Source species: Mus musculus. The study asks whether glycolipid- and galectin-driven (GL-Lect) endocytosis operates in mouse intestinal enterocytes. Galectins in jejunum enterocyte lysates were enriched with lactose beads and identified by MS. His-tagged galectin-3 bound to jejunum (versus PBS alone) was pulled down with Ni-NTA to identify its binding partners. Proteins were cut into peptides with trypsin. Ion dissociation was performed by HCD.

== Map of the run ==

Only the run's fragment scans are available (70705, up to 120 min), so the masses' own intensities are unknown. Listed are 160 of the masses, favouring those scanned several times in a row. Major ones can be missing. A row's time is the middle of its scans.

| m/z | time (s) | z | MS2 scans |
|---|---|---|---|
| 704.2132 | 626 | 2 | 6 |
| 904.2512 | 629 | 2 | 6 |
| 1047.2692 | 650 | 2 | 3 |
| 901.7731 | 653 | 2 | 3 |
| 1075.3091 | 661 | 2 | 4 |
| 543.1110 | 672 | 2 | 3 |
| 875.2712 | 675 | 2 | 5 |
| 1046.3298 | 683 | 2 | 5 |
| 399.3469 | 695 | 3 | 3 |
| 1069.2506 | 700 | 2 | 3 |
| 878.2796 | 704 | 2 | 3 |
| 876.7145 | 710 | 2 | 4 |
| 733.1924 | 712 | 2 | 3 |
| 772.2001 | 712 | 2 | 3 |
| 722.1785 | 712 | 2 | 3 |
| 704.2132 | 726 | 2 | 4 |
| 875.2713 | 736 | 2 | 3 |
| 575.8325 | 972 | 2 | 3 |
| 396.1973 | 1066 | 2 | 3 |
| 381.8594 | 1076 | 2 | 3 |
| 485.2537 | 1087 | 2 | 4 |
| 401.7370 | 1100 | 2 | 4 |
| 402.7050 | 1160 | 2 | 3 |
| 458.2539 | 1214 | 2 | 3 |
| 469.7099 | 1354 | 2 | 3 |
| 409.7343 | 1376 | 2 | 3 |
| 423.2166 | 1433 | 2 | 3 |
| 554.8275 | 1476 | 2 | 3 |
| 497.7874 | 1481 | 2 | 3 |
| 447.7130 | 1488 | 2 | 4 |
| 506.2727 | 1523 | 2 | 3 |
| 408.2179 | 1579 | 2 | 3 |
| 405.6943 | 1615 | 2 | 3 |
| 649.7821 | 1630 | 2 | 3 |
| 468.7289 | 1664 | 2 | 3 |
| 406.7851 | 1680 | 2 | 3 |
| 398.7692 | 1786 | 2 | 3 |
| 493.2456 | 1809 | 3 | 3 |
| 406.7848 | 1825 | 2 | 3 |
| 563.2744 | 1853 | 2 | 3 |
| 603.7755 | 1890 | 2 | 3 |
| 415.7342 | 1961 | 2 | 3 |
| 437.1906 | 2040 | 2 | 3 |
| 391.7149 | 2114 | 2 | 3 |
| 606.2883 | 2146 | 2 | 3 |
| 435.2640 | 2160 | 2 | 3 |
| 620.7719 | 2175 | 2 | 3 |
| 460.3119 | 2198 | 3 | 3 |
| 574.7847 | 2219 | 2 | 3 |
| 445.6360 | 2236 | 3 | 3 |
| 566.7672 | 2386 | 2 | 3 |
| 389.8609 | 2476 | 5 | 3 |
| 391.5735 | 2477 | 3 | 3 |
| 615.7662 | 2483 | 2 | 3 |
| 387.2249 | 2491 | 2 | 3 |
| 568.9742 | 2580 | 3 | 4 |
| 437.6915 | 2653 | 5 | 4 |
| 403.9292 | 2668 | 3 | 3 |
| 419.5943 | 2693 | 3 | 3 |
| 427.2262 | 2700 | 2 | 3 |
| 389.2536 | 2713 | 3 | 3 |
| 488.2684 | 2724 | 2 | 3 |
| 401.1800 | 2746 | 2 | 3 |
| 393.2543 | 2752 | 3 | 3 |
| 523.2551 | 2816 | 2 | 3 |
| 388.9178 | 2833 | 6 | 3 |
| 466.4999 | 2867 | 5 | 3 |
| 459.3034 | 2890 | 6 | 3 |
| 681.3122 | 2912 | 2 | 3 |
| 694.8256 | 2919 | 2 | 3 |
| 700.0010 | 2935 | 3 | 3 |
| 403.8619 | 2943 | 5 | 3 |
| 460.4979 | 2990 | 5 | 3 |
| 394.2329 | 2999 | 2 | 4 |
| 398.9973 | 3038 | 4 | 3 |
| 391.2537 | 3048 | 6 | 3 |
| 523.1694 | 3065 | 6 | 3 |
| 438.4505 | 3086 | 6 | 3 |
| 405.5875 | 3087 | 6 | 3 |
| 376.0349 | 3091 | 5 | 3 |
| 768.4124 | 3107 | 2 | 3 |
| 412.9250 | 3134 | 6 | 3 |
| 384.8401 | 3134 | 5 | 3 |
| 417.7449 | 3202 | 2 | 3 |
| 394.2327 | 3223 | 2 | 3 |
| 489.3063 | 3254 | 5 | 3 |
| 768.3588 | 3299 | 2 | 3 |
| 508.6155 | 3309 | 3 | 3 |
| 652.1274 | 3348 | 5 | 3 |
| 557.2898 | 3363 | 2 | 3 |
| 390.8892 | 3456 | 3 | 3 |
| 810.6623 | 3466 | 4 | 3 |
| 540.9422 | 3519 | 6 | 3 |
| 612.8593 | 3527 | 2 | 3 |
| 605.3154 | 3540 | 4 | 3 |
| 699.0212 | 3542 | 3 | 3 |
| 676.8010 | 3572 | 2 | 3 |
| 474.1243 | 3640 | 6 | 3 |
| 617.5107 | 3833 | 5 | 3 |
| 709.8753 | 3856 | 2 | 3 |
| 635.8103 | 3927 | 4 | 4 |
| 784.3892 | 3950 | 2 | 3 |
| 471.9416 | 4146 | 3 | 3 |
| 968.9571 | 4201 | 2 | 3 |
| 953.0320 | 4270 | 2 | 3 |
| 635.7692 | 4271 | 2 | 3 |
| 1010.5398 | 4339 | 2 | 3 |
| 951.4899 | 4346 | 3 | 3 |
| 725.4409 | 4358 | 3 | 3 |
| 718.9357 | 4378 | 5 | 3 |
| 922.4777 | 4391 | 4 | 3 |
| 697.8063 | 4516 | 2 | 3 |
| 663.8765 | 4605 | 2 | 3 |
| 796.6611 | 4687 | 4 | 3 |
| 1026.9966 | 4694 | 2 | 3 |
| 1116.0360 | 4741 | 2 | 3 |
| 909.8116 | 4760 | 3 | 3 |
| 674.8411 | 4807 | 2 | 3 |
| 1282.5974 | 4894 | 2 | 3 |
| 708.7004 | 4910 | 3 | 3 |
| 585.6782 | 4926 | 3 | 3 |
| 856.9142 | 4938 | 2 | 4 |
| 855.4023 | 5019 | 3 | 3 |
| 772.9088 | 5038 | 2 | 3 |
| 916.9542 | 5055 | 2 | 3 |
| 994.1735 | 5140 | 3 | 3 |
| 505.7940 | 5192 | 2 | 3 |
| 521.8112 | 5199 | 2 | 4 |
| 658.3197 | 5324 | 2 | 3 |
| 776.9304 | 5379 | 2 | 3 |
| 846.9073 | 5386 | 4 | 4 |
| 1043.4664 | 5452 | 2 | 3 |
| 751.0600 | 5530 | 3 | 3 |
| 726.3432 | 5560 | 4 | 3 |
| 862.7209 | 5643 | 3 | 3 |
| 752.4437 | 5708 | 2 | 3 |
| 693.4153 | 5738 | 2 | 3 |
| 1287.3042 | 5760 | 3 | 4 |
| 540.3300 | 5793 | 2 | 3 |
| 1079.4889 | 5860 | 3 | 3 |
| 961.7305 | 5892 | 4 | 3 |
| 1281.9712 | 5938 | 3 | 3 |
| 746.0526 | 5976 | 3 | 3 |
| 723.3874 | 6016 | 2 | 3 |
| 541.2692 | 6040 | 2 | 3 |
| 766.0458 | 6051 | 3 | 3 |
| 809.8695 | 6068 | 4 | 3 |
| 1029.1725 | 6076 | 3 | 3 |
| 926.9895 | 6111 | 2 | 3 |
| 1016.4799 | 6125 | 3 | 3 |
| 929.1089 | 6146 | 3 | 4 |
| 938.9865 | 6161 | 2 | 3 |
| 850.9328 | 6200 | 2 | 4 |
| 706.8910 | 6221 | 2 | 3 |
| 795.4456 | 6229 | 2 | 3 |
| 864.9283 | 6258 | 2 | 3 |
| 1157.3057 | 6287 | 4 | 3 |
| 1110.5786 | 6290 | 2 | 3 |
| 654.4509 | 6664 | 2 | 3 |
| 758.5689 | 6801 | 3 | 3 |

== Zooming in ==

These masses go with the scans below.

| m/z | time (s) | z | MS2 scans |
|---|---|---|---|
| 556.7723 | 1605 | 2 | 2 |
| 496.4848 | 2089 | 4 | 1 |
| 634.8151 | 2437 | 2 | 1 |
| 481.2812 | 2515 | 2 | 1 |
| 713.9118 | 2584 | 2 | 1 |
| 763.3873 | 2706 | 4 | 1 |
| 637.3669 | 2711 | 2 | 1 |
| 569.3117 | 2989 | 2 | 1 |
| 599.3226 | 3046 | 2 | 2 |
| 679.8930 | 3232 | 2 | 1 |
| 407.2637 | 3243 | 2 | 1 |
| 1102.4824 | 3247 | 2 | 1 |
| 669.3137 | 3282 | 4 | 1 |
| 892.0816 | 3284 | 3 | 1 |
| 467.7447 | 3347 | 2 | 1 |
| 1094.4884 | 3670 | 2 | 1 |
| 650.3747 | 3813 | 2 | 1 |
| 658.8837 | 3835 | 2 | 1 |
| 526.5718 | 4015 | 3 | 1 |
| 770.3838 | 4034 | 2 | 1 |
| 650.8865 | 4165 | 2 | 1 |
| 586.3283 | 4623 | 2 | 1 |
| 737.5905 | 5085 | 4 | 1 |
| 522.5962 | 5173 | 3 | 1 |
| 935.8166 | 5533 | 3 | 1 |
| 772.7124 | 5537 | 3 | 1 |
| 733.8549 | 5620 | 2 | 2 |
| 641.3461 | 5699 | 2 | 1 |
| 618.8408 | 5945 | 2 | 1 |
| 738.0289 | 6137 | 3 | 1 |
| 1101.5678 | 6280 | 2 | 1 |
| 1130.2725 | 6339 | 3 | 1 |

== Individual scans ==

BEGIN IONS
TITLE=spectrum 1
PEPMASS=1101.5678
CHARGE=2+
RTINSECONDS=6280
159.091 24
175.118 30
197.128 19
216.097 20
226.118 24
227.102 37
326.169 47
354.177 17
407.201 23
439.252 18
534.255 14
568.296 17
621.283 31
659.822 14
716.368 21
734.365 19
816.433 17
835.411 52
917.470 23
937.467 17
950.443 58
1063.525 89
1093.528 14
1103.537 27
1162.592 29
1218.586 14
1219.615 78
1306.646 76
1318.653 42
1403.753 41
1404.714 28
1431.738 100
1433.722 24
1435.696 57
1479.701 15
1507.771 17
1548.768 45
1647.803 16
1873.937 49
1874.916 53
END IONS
Fragment matches: 175.12 is y1; 216.10 is b2; 227.10 is internal PE; 326.17 is internal PEV; 439.25 is internal LPEV; 534.26 is y4; 568.30 is internal PEVLE; 621.28 is y5; 734.37 is y6; 835.41 is y7; 937.47 is y17++; 950.44 is y8; 1063.53 is y9; 1162.59 is y10; 1219.62 is y11; 1306.65 is y12; 1435.70 is y13; 1548.77 is y14; 1873.94 is y17
Putative IDs:
- SQLPEVLESGVLDTLSTEER: 0.90

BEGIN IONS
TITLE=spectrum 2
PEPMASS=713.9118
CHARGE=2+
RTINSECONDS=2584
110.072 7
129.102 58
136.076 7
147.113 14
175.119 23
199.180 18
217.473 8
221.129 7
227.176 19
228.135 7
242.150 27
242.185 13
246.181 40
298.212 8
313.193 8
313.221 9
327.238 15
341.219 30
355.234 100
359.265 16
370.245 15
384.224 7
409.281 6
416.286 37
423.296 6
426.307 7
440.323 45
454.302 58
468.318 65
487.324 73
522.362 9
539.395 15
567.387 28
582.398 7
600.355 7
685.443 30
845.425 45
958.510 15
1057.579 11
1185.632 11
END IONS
Fragment matches: 129.10 is y1-H2O; 147.11 is y1; 242.19 is b2; 370.25 is b3; 582.40 is b5; 845.43 is y7; 958.51 is y8; 1057.58 is y9; 1185.63 is y10
Putative IDs:
- LKQVIPLTEEEK: 0.90

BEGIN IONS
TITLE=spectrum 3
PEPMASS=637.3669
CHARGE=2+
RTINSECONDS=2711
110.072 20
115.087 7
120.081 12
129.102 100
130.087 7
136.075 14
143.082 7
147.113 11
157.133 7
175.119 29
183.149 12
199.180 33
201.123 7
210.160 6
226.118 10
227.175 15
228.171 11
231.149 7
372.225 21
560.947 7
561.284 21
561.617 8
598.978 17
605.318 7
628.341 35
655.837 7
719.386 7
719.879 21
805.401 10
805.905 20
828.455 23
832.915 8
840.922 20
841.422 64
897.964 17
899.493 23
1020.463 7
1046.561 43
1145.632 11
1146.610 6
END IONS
Fragment matches: 120.08 is Imm-F; 175.12 is y1; 210.16 is b2-H2O; 228.17 is b2; 372.23 is b7++; 628.34 is y5; 828.46 is y7; 899.49 is y8; 1046.56 is y9; 1145.63 is y10
Putative IDs:
- KVFASLPQVER: 0.99

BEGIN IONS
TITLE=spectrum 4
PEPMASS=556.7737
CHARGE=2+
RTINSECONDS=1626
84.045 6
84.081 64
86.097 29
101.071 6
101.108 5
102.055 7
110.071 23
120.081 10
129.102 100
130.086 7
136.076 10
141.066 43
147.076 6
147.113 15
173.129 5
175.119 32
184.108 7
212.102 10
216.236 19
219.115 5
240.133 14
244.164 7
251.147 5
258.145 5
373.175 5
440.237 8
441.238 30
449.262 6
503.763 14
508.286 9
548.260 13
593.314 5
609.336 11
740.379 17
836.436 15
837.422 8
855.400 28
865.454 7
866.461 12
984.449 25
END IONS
Fragment matches: 84.05 is Imm-E-H2O; 84.08 is Imm-K-NH3; 101.11 is a1; 102.06 is Imm-E; 136.08 is Imm-Y; 175.12 is y1; 240.13 is b2-H2O; 258.15 is b2; 373.18 is b3; 508.29 is y4; 548.26 is precursor-NH3++; 609.34 is y5; 740.38 is y6; 855.40 is y7; 984.45 is y8
Putative IDs:
- KEDMTYAVR: 0.99

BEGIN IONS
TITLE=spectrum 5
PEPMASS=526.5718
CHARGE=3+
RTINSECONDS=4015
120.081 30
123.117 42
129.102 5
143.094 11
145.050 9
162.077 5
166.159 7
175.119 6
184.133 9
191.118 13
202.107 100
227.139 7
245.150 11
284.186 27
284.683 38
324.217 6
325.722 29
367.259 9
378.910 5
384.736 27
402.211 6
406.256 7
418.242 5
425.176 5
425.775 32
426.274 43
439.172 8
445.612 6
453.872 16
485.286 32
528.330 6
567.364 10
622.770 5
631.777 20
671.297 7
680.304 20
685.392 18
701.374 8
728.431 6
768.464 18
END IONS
Fragment matches: 120.08 is Imm-F; 175.12 is y1; 191.12 is a2; 418.24 is y4; 453.87 is y12+++; 622.77 is y11-H2O++; 631.78 is y11++; 671.30 is y12-H2O++; 680.30 is y12++; 701.37 is y6
Putative IDs:
- FAPPEAPEPWSGVR, carrying a calcium ion in place of two protons (+37.947 Da) at an undetermined site: 0.40

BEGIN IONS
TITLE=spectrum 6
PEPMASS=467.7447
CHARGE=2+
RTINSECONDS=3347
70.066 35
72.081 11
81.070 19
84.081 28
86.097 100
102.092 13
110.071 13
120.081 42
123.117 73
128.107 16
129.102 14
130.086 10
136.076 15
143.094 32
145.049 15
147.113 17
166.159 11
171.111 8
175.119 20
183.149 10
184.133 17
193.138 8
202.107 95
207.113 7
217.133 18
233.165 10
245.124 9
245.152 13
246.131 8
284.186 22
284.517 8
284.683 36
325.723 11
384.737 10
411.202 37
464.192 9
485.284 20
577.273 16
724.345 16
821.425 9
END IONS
Fragment matches: 70.07 is Imm-P; 86.10 is Imm-L/I; 120.08 is Imm-F; 175.12 is y1; 183.15 is a2; 411.20 is y6++; 464.19 is y3; 577.27 is y4; 724.35 is y5
Putative IDs:
- LPFIC(+57.02)ER: 0.99

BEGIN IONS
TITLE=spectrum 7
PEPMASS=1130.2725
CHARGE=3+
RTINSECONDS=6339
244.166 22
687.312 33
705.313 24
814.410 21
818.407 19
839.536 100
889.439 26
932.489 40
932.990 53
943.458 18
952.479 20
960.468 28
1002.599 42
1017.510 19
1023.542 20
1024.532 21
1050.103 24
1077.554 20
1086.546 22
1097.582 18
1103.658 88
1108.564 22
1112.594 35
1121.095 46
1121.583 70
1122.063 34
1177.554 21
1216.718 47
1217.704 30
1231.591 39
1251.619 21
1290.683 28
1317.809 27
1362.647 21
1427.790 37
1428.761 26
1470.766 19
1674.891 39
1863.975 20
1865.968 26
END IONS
Fragment matches: 687.31 is b6-H2O; 705.31 is b6; 818.41 is b7; 839.54 is y8; 889.44 is b8; 932.49 is a9; 943.46 is b9-NH3; 960.47 is b9; 1002.60 is y9; 1017.51 is b10; 1050.10 is y20++; 1103.66 is y10; 1177.55 is b11; 1216.72 is y11; 1674.89 is y16
Putative IDs:
- EAYQNVLAAGC(+57.02)IPLTLGGDQTITYPILQAVAK: 0.90

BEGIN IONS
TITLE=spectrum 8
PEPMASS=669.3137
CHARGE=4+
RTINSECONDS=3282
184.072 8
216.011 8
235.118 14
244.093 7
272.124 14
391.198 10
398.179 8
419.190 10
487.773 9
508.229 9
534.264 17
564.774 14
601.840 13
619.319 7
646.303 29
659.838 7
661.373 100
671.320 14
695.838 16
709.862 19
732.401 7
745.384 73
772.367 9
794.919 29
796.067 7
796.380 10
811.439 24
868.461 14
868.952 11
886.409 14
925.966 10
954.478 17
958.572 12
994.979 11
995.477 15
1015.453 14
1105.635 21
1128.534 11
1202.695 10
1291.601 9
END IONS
Fragment matches: 184.07 is b3-H2O; 398.18 is internal PYH; 508.23 is y10++; 534.26 is y6; 564.77 is y11++; 646.30 is y12++; 671.32 is y7; 695.84 is y13++; 772.37 is y8; 886.41 is y9; 994.98 is y18++; 995.48 is y18++ M+1; 1015.45 is y10; 1128.53 is y11; 1291.60 is y12
Putative IDs:
- GSGSPYHPVC(+57.02)ELVYLENTHSSAGGR: 0.90

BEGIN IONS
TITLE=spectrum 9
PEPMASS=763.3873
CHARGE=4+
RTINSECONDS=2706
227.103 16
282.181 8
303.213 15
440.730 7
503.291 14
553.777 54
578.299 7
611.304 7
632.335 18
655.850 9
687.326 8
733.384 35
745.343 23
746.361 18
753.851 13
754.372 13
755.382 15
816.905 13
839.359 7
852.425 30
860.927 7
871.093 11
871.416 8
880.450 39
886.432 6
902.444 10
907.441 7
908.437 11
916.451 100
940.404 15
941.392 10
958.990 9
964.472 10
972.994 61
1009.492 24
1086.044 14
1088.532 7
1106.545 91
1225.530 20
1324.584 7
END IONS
Fragment matches: 227.10 is internal PE; 282.18 is internal PLA; 303.21 is y2; 440.73 is y7++; 503.29 is y4; 553.78 is y9++; 578.30 is b5; 611.30 is b16+++; 632.34 is y5; 733.38 is y6; 816.91 is b14++; 852.43 is b15++; 880.45 is y7; 907.44 is b16-H2O++; 916.45 is b16++; 964.47 is b17-NH3++; 972.99 is b17++; 1009.49 is y8; 1086.04 is b19++; 1088.53 is y9-H2O; 1106.55 is y9
Putative IDs:
- AQIQHTNQQC(+57.02)GRPLAQLPEFTEAEKR: 0.90

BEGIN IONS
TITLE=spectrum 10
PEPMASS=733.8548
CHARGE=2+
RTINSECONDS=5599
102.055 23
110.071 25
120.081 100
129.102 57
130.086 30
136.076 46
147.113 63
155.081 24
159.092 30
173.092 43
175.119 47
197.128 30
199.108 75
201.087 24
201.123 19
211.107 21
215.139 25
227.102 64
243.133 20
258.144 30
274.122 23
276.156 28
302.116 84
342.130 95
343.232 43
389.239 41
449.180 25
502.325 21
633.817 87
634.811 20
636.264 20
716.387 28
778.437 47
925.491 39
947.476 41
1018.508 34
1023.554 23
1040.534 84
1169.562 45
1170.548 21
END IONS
Fragment matches: 102.06 is a1; 120.08 is Imm-F; 129.10 is y1-H2O; 130.09 is y1-NH3; 147.11 is y1; 173.09 is a2; 199.11 is internal PE-CO; 201.09 is b2; 215.14 is internal EI-CO; 227.10 is internal PE; 243.13 is internal EI; 258.14 is y2-H2O; 276.16 is y2; 342.13 is internal PED; 389.24 is y3; 502.33 is y4; 633.82 is y10++; 636.26 is internal PEDFF; 778.44 is y6; 1040.53 is y8; 1169.56 is y9
Putative IDs:
- EAPEDFFEILEK: 0.99

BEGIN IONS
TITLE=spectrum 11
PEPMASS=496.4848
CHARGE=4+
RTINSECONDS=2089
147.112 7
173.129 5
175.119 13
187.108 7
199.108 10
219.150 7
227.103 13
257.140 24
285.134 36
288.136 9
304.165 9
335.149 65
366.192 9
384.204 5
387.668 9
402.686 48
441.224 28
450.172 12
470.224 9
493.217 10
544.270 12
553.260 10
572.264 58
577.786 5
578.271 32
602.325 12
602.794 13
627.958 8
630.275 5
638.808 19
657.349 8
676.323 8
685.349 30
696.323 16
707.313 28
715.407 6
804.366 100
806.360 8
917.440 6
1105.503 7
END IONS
Fragment matches: 175.12 is y1; 384.20 is b7-NH3++; 387.67 is y7++; 493.22 is y4; 627.96 is y16+++; 630.28 is y5
Putative IDs:
- TSLRPQTFYDGSHC(+57.02)SAR: 0.90
Looks chimeric with: HFVGMLPEKDC(+57.02)R (3+, m/z 496.91): 285.13 is b2; 335.15 is y2; 441.22 is b4; 450.17 is y3; 572.26 is b5; 578.27 is y4; 685.35 is b6; 707.31 is y5; 804.37 is y6; 1105.50 is y9

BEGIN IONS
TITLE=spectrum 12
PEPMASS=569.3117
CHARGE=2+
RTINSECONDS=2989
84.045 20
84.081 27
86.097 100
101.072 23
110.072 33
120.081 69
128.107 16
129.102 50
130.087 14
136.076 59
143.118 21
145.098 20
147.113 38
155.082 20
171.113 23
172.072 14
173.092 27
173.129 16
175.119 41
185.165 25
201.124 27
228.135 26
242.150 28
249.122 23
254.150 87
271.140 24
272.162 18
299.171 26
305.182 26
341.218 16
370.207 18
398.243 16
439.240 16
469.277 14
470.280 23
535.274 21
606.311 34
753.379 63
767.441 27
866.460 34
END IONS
Fragment matches: 84.05 is Imm-E-H2O; 84.08 is Imm-K-NH3; 86.10 is Imm-L/I; 120.08 is Imm-F; 129.10 is y1-H2O; 130.09 is y1-NH3; 145.10 is a2; 147.11 is y1; 155.08 is b2-H2O; 173.09 is b2; 173.13 is internal TV-CO; 201.12 is internal TV; 254.15 is b3-H2O; 272.16 is b3; 305.18 is y3; 535.27 is y5; 606.31 is y6; 753.38 is y7; 866.46 is y8
Putative IDs:
- ATVLFATETGK: 0.99

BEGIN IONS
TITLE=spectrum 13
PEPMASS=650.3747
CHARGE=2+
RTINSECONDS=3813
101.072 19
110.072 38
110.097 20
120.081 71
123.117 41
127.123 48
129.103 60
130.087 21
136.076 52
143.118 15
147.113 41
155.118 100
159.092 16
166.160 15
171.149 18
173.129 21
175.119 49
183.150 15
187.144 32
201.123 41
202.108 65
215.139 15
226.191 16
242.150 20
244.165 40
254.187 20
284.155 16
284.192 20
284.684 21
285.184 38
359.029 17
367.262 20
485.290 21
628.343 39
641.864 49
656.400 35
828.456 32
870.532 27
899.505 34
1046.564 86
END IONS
Fragment matches: 101.07 is Imm-Q; 120.08 is Imm-F; 127.12 is a1; 155.12 is b1; 175.12 is y1; 226.19 is a2; 254.19 is b2; 628.34 is y5; 641.86 is precursor-NH3++; 828.46 is y7; 1046.56 is y9
Putative IDs:
- (+26.02)-KVFASLPQVER: 0.25

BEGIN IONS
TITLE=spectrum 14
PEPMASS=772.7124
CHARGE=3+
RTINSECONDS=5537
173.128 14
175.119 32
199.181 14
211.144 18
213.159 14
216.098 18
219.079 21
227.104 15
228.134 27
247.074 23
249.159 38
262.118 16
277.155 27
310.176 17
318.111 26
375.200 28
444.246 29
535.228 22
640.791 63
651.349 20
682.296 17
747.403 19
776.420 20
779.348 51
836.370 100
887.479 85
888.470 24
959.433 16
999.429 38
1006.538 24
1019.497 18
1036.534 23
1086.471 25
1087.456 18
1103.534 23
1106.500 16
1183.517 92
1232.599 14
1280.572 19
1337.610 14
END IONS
Fragment matches: 175.12 is y1; 216.10 is internal SQ; 228.13 is internal LN; 249.16 is a2; 262.12 is internal NF; 277.16 is b2; 375.20 is y3; 535.23 is y4; 640.79 is y11++; 651.35 is b5; 682.30 is y5; 747.40 is b6-NH3; 779.35 is y6; 836.37 is y7; 999.43 is y8; 1036.53 is b9; 1086.47 is y9; 1183.52 is y10; 1280.57 is y11; 1337.61 is y12
Putative IDs:
- YLLNFISQGPPSYGPFC(+57.02)AER: 0.99

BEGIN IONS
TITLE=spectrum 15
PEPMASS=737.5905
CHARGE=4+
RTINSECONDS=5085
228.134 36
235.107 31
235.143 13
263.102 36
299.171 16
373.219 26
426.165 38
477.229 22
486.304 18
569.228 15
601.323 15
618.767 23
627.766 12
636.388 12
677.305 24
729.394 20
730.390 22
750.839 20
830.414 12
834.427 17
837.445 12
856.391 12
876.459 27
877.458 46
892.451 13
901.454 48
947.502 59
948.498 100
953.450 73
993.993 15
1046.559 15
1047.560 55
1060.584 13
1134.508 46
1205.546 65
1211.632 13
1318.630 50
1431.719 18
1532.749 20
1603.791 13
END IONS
Fragment matches: 477.23 is y8++; 569.23 is b10-H2O++; 618.77 is b11-H2O++; 627.77 is b11++; 677.31 is b12++; 750.84 is b13++; 856.39 is y7; 953.45 is y8
Putative IDs:
- HSHEGDYLESVVFIYSMPGYTC(+57.02)SIR: 0.60
Looks chimeric with: DFYVAFQDLPTR (2+, m/z 736.37): 263.10 is b2; 373.22 is y3; 426.17 is b3; 486.30 is y4; 876.46 is y7; 1046.56 is y9

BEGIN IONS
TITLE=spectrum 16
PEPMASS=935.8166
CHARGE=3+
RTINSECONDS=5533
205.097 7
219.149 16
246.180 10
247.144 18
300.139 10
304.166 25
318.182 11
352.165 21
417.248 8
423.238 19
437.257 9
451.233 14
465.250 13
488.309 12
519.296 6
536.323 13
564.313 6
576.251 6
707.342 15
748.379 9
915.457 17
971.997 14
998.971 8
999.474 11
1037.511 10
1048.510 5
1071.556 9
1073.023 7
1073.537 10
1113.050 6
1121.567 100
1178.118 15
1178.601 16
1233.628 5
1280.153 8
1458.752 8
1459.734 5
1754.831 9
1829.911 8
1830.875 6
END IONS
Fragment matches: 205.10 is internal FG; 219.15 is a2; 246.18 is y2; 247.14 is b2; 300.14 is internal PAM; 304.17 is b3; 318.18 is internal GFL; 352.17 is internal FGF; 423.24 is a4; 451.23 is b4; 465.25 is internal FGFL; 488.31 is y4; 536.32 is a5; 564.31 is b5; 915.46 is y17++; 972.00 is y18++; 1037.51 is y19++; 1073.02 is y20++; 1113.05 is y21-NH3++; 1121.57 is y21++; 1178.12 is y22++; 1233.63 is y10; 1280.15 is y24++; 1458.75 is y13; 1829.91 is y17
Putative IDs:
- VFGFLPAMIGGQEGPAPTRFEDLEVK: 0.90

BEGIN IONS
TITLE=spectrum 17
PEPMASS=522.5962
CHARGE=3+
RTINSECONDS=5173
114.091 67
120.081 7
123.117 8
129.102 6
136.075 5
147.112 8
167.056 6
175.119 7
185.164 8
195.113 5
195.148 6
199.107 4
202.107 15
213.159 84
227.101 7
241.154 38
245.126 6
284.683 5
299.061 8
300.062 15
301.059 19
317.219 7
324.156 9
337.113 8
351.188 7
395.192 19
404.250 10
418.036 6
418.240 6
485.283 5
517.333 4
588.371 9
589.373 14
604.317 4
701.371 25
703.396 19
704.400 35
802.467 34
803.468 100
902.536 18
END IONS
Fragment matches: 120.08 is Imm-F; 175.12 is y1; 245.13 is b2; 351.19 is y6++; 418.24 is y4; 604.32 is y5; 701.37 is y6
Putative IDs:
- (+26.02)-FAPPEAPEPWSGVR: 0.35

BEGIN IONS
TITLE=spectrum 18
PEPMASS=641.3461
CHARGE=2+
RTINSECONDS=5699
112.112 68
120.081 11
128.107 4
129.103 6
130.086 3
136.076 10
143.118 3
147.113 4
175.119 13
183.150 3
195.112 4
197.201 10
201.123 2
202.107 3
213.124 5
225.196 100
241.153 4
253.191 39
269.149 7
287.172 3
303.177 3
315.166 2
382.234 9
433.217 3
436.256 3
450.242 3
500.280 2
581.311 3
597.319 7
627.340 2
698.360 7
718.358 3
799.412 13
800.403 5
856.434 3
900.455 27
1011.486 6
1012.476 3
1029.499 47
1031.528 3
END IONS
Fragment matches: 112.11 is a1; 120.08 is Imm-F; 175.12 is y1; 225.20 is a2; 253.19 is b2; 303.18 is y2; 382.23 is b3; 433.22 is y3-NH3; 450.24 is y3; 597.32 is y4; 698.36 is y5; 799.41 is y6; 900.46 is y7; 1011.49 is y8-H2O; 1012.48 is y8-NH3; 1029.50 is y8
Putative IDs:
- (+26.02)-ILETTTFFQR: 0.75

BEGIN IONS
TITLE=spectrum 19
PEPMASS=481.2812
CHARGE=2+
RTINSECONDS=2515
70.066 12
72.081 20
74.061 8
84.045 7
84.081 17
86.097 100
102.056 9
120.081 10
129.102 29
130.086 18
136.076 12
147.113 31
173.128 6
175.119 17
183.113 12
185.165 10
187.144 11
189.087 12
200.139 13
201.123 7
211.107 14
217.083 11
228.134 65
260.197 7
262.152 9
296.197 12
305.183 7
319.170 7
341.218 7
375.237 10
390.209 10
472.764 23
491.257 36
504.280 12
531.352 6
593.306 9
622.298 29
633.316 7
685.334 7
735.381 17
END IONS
Fragment matches: 74.06 is Imm-T; 84.05 is Imm-E-H2O; 84.08 is Imm-K-NH3; 86.10 is Imm-L/I; 102.06 is Imm-E; 129.10 is y1-H2O; 130.09 is y1-NH3; 147.11 is y1; 189.09 is a2; 201.12 is y4-NH3++; 217.08 is b2; 305.18 is y3; 472.76 is precursor-NH3++; 531.35 is y5
Putative IDs:
- SETIIITGK: 0.55

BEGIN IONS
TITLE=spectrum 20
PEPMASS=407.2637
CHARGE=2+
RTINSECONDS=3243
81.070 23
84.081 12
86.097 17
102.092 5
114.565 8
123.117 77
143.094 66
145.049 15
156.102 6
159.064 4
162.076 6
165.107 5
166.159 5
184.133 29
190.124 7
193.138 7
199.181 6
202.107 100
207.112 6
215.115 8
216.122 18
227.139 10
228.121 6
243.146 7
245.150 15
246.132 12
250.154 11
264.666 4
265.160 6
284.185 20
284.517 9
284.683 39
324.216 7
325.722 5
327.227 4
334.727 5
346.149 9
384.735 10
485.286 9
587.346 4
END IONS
Fragment matches: 84.08 is Imm-K-NH3; 86.10 is Imm-L/I; 199.18 is a2; 587.35 is y5
Putative IDs:
- LLQAQLK: 0.60

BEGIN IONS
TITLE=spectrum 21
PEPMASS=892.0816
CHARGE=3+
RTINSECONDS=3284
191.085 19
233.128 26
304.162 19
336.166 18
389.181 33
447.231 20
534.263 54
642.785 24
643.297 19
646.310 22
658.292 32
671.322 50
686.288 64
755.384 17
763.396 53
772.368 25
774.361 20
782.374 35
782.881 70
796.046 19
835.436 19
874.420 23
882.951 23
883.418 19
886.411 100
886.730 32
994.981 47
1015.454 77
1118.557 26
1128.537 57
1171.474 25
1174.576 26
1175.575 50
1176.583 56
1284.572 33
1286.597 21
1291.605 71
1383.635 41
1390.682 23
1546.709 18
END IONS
Same neutral mass as scan 8, in a different charge state and at about the same time. The peaks in common include scan 8's y7, y8, y9, y10, y11, y12, y12++ and y18++.
Fragment matches: 336.17 is y7++; 447.23 is y5; 534.26 is y6; 642.79 is b12++; 646.31 is y12++; 658.29 is a7; 671.32 is y7; 686.29 is b7; 772.37 is y8; 886.41 is y9; 994.98 is y18++; 1015.45 is y10; 1128.54 is y11; 1171.47 is b11; 1284.57 is b12; 1291.61 is y12; 1383.64 is b13; 1390.68 is y13; 1546.71 is b14
Putative IDs:
- GSGSPYHPVC(+57.02)ELVYLENTHSSAGGR: 0.90

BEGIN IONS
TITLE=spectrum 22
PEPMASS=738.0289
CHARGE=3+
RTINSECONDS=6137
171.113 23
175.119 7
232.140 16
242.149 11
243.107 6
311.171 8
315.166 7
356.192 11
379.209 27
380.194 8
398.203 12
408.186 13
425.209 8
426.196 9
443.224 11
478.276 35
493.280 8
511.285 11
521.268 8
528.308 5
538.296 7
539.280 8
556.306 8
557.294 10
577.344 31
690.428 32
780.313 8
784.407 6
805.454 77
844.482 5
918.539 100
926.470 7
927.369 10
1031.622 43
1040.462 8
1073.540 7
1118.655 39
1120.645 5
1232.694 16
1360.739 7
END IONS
Fragment matches: 780.31 is b7; 926.47 is y8; 927.37 is b8; 1040.46 is b9; 1073.54 is y9
Putative IDs:
- (+42.01)-ADHGDEIFLVFGYQFGNIK: 0.30

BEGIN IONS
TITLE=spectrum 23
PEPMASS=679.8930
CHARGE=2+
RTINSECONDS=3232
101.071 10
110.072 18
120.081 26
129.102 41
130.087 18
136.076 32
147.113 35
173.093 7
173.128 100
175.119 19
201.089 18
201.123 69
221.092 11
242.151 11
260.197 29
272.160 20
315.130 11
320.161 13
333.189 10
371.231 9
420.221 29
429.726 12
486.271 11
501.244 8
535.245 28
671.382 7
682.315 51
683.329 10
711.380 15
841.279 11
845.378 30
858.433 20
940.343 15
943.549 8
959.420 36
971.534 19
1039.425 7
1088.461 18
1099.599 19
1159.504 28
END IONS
Fragment matches: 101.07 is Imm-Q; 120.08 is Imm-F; 129.10 is y1-H2O; 130.09 is y1-NH3; 147.11 is y1; 260.20 is y2; 371.23 is y3-NH3; 429.73 is b7++; 486.27 is b8++; 501.24 is b4; 671.38 is precursor-NH3++; 711.38 is b6; 858.43 is b7; 971.53 is b8; 1099.60 is b9
Putative IDs:
- SREQPIFLQLK: 0.99
Looks chimeric with: SLAENYFDSTGR (2+, m/z 680.31): 175.12 is y1; 201.12 is b2; 272.16 is b3; 333.19 is y3; 420.22 is y4; 535.25 is y5; 682.32 is y6; 845.38 is y7; 959.42 is y8; 1088.46 is y9; 1159.50 is y10

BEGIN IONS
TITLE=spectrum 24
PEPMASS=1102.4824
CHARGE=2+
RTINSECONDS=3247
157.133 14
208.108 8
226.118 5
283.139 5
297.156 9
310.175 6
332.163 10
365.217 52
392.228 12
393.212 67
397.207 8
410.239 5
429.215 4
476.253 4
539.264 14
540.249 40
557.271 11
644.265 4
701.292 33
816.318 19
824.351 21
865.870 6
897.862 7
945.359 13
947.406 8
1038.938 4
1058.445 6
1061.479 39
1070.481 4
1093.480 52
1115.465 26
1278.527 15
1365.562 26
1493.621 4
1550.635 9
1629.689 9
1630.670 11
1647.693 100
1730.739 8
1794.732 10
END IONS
Fragment matches: 208.11 is b2-H2O; 226.12 is b2; 283.14 is internal PGQ; 297.16 is b3; 310.18 is y2; 332.16 is internal AIM(+15.99); 392.23 is b4-H2O; 393.21 is b4-NH3; 397.21 is y3; 410.24 is b4; 429.22 is internal PAIM(+15.99); 539.26 is b5-H2O; 540.25 is b5-NH3; 557.27 is b5; 644.27 is y5; 701.29 is y6; 816.32 is y7; 824.35 is y15++; 865.87 is y16-CH4SO++; 897.86 is y16++; 945.36 is y8; 1058.45 is y9; 1070.48 is precursor-CH4SO++; 1093.48 is precursor-H2O++; 1115.47 is y10; 1278.53 is y11; 1365.56 is y12; 1493.62 is y13; 1550.64 is y14; 1629.69 is y15-H2O; 1630.67 is y15-NH3; 1647.69 is y15; 1730.74 is y16-CH4SO; 1794.73 is y16
Putative IDs:
- QPAIM(+15.99)PGQSYGLEDGSC(+57.02)SYK: 0.99

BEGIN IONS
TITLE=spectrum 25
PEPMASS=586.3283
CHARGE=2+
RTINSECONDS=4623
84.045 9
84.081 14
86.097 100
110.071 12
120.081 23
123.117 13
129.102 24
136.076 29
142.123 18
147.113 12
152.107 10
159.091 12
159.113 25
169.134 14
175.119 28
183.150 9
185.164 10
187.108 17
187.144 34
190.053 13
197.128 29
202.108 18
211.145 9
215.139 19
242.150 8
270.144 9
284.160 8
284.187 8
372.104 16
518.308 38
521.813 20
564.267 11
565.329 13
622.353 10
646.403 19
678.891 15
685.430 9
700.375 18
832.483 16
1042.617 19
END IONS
Fragment matches: 86.10 is Imm-L/I; 175.12 is y1; 190.05 is b1; 685.43 is y6
Putative IDs:
- (+42.01)-M(+15.99)TPVNVALIR: 0.90
Looks chimeric with: LTSVLNSPLWKPVFR (3+, m/z 586.34): 215.14 is b2; 518.31 is y4; 646.40 is y5; 832.48 is y6; 1042.62 is y8

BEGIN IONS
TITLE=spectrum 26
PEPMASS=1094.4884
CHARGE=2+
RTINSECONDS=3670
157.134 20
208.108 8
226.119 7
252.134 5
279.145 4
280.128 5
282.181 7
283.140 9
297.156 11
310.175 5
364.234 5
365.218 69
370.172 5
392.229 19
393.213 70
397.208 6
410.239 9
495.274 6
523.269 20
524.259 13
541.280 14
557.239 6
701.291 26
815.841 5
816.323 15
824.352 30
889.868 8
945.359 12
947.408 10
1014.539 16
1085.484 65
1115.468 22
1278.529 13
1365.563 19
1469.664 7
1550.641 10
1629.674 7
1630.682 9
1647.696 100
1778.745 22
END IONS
Compared with scan 24, this peptide measures about 15.99 Da lighter. Recurring here: scan 24's y7, y8, y10, y11, y12, y14, y15 and y15++. Shifted by that mass, divided by the ion's charge: that scan's b5 to 541.28, y16 to 1778.75, y16++ to 889.87.
Fragment matches: 208.11 is b2-H2O; 226.12 is b2; 279.15 is b3-H2O; 280.13 is b3-NH3; 282.18 is internal PAI; 283.14 is internal PGQ; 297.16 is b3; 310.18 is y2; 370.17 is internal PGQS; 392.23 is b4-H2O; 393.21 is b4-NH3; 397.21 is y3; 410.24 is b4; 523.27 is b5-H2O; 524.26 is b5-NH3; 541.28 is b5; 557.24 is y4; 701.29 is y6; 815.84 is y15-NH3++; 816.32 is y7; 824.35 is y15++; 889.87 is y16++; 945.36 is y8; 1085.48 is precursor-H2O++; 1115.47 is y10; 1278.53 is y11; 1365.56 is y12; 1469.66 is b14-H2O; 1550.64 is y14; 1629.67 is y15-H2O; 1630.68 is y15-NH3; 1647.70 is y15; 1778.75 is y16
Putative IDs:
- QPAIMPGQSYGLEDGSC(+57.02)SYK: 0.99

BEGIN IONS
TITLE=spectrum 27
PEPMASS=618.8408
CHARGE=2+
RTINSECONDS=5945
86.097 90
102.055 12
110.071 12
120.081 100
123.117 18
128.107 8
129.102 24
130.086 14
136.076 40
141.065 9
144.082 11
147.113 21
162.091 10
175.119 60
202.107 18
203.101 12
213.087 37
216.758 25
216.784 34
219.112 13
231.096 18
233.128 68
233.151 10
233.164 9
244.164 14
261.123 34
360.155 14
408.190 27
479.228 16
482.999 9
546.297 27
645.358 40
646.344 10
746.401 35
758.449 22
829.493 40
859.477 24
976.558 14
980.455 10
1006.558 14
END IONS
Fragment matches: 86.10 is Imm-L/I; 120.08 is Imm-F; 175.12 is y1; 219.11 is internal FA; 233.13 is a2; 261.12 is b2; 408.19 is b3; 479.23 is b4; 546.30 is y5; 645.36 is y6; 758.45 is y7; 829.49 is y8; 976.56 is y9
Putative IDs:
- (+42.01)-AFFALVTNGVR: 0.85

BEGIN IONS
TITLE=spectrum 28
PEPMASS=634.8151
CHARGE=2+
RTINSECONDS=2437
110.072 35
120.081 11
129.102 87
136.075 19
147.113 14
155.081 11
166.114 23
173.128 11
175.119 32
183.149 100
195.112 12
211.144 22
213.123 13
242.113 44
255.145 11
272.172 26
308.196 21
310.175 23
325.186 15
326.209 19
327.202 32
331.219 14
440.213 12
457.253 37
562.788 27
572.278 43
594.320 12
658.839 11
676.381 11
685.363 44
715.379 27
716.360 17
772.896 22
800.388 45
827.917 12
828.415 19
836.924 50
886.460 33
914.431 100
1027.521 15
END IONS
Fragment matches: 175.12 is y1; 242.11 is b3; 255.15 is y2-NH3; 272.17 is y2; 325.19 is internal PIN; 440.21 is internal PIND; 457.25 is y4; 562.79 is y10++; 572.28 is y5; 685.36 is y6; 800.39 is y7; 914.43 is y8; 1027.52 is y9
Putative IDs:
- SGPINDIDANPR: 0.99

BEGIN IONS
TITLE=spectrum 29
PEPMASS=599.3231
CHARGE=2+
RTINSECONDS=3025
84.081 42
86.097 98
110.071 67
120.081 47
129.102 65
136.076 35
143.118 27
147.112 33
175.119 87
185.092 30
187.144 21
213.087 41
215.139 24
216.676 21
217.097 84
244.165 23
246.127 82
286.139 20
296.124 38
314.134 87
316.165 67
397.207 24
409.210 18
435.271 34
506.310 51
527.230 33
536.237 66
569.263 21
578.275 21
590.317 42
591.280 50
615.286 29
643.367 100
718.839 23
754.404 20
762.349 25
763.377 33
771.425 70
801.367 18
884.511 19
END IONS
Fragment matches: 86.10 is Imm-L/I; 110.07 is Imm-H; 120.08 is Imm-F; 175.12 is y1; 185.09 is a2; 187.14 is internal TL-CO; 213.09 is b2; 215.14 is internal TL; 286.14 is a3; 296.12 is b3-H2O; 314.13 is b3; 409.21 is b4-H2O; 435.27 is y3; 506.31 is y4; 590.32 is precursor-H2O++; 643.37 is y5; 754.40 is y6-NH3; 763.38 is b7; 771.43 is y6; 884.51 is y7
Putative IDs:
- (+26.02)-EGTLQHAFLR: 0.85

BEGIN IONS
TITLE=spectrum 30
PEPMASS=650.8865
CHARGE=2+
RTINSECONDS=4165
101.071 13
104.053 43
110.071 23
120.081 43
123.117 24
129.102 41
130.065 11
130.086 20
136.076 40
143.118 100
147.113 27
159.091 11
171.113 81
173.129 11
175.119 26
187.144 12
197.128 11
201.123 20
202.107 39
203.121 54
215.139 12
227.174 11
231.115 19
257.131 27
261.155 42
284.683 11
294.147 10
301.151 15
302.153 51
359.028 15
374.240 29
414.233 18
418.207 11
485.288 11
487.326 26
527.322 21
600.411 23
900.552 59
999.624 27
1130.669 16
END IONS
Fragment matches: 104.05 is Imm-M; 129.10 is y1-H2O; 130.09 is y1-NH3; 143.12 is a2; 147.11 is y1; 171.11 is b2; 203.12 is internal VM-CO; 227.17 is internal LL; 231.12 is internal VM; 261.16 is y2; 301.15 is internal VSN; 302.15 is b3; 374.24 is y3; 414.23 is internal SNVL; 487.33 is y4; 600.41 is y5; 900.55 is y8; 999.62 is y9; 1130.67 is y10
Putative IDs:
- AVMVSNVLLINK: 0.99

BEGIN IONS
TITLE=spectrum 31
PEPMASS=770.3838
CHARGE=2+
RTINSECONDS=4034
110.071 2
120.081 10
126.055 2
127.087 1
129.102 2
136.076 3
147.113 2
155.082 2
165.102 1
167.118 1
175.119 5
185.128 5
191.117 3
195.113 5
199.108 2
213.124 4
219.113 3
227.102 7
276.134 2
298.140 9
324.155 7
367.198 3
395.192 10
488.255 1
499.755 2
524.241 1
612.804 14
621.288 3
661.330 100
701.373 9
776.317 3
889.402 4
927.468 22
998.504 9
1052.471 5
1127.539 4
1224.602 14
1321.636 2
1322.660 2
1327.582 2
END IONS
Fragment matches: 120.08 is Imm-F; 167.12 is internal PP-CO; 175.12 is y1; 191.12 is a2; 195.11 is internal PP; 199.11 is internal PE-CO; 219.11 is b2; 227.10 is internal PE; 298.14 is internal PEA; 324.16 is internal PPE; 395.19 is internal APPE; 499.76 is y9++; 612.80 is y11++; 621.29 is internal PPEAPE; 661.33 is y12++; 701.37 is y6; 927.47 is y8; 998.50 is y9; 1127.54 is y10; 1224.60 is y11
Putative IDs:
- FAPPEAPEPWSGVR: 0.99

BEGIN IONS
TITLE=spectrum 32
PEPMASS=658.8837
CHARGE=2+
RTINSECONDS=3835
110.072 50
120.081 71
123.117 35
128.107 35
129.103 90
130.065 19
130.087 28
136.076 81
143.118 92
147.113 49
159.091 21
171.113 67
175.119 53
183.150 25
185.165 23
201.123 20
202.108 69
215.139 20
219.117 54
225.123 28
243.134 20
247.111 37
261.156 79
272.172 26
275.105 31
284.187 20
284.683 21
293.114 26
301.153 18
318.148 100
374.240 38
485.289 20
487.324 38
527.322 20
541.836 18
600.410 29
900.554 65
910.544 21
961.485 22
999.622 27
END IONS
Against scan 30, the neutral mass is about 15.99 Da heavier. Shared peaks include that scan's b2, y1, y2, y3, y4, y5, y8 and y9. Moved by the same mass: scan 30's b3 to 318.15.
Fragment matches: 129.10 is y1-H2O; 130.09 is y1-NH3; 143.12 is a2; 147.11 is y1; 171.11 is b2; 261.16 is y2; 301.15 is internal VSN; 318.15 is b3; 374.24 is y3; 487.32 is y4; 600.41 is y5; 900.55 is y8; 999.62 is y9
Putative IDs:
- AVM(+15.99)VSNVLLINK: 0.99

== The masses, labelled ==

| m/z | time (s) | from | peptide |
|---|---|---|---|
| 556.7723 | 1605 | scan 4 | KEDMTYAVR |
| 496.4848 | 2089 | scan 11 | TSLRPQTFYDGSHC(+57.02)SAR |
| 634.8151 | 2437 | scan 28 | SGPINDIDANPR |
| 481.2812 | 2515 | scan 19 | SETIIITGK (uncertain) |
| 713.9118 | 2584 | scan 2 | LKQVIPLTEEEK |
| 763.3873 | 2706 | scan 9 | AQIQHTNQQC(+57.02)GRPLAQLPEFTEAEKR |
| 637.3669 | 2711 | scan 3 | KVFASLPQVER |
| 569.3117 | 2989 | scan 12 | ATVLFATETGK |
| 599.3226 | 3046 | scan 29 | (+26.02)-EGTLQHAFLR |
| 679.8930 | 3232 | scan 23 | SREQPIFLQLK |
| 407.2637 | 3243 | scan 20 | LLQAQLK (uncertain) |
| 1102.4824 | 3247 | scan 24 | QPAIM(+15.99)PGQSYGLEDGSC(+57.02)SYK |
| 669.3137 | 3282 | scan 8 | GSGSPYHPVC(+57.02)ELVYLENTHSSAGGR |
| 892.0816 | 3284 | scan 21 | GSGSPYHPVC(+57.02)ELVYLENTHSSAGGR |
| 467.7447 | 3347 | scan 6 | LPFIC(+57.02)ER |
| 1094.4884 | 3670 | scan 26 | QPAIMPGQSYGLEDGSC(+57.02)SYK |
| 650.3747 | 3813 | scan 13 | (+26.02)-KVFASLPQVER (only a guess) |
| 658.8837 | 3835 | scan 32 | AVM(+15.99)VSNVLLINK |
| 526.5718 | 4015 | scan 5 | FAPPEAPEPWSGVR with a calcium ion in place of two protons (+37.947 Da); the site is not settled (only a guess) |
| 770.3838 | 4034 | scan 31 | FAPPEAPEPWSGVR |
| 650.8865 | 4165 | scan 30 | AVMVSNVLLINK |
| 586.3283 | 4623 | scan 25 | (+42.01)-M(+15.99)TPVNVALIR |
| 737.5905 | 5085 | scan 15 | HSHEGDYLESVVFIYSMPGYTC(+57.02)SIR (uncertain) |
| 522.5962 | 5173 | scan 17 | (+26.02)-FAPPEAPEPWSGVR (only a guess) |
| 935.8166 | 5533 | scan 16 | VFGFLPAMIGGQEGPAPTRFEDLEVK |
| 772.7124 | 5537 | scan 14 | YLLNFISQGPPSYGPFC(+57.02)AER |
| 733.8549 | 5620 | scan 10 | EAPEDFFEILEK |
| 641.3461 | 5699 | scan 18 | (+26.02)-ILETTTFFQR (uncertain) |
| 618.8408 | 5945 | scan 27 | (+42.01)-AFFALVTNGVR |
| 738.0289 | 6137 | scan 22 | (+42.01)-ADHGDEIFLVFGYQFGNIK (only a guess) |
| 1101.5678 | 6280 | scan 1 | SQLPEVLESGVLDTLSTEER |
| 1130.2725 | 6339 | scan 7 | EAYQNVLAAGC(+57.02)IPLTLGGDQTITYPILQAVAK |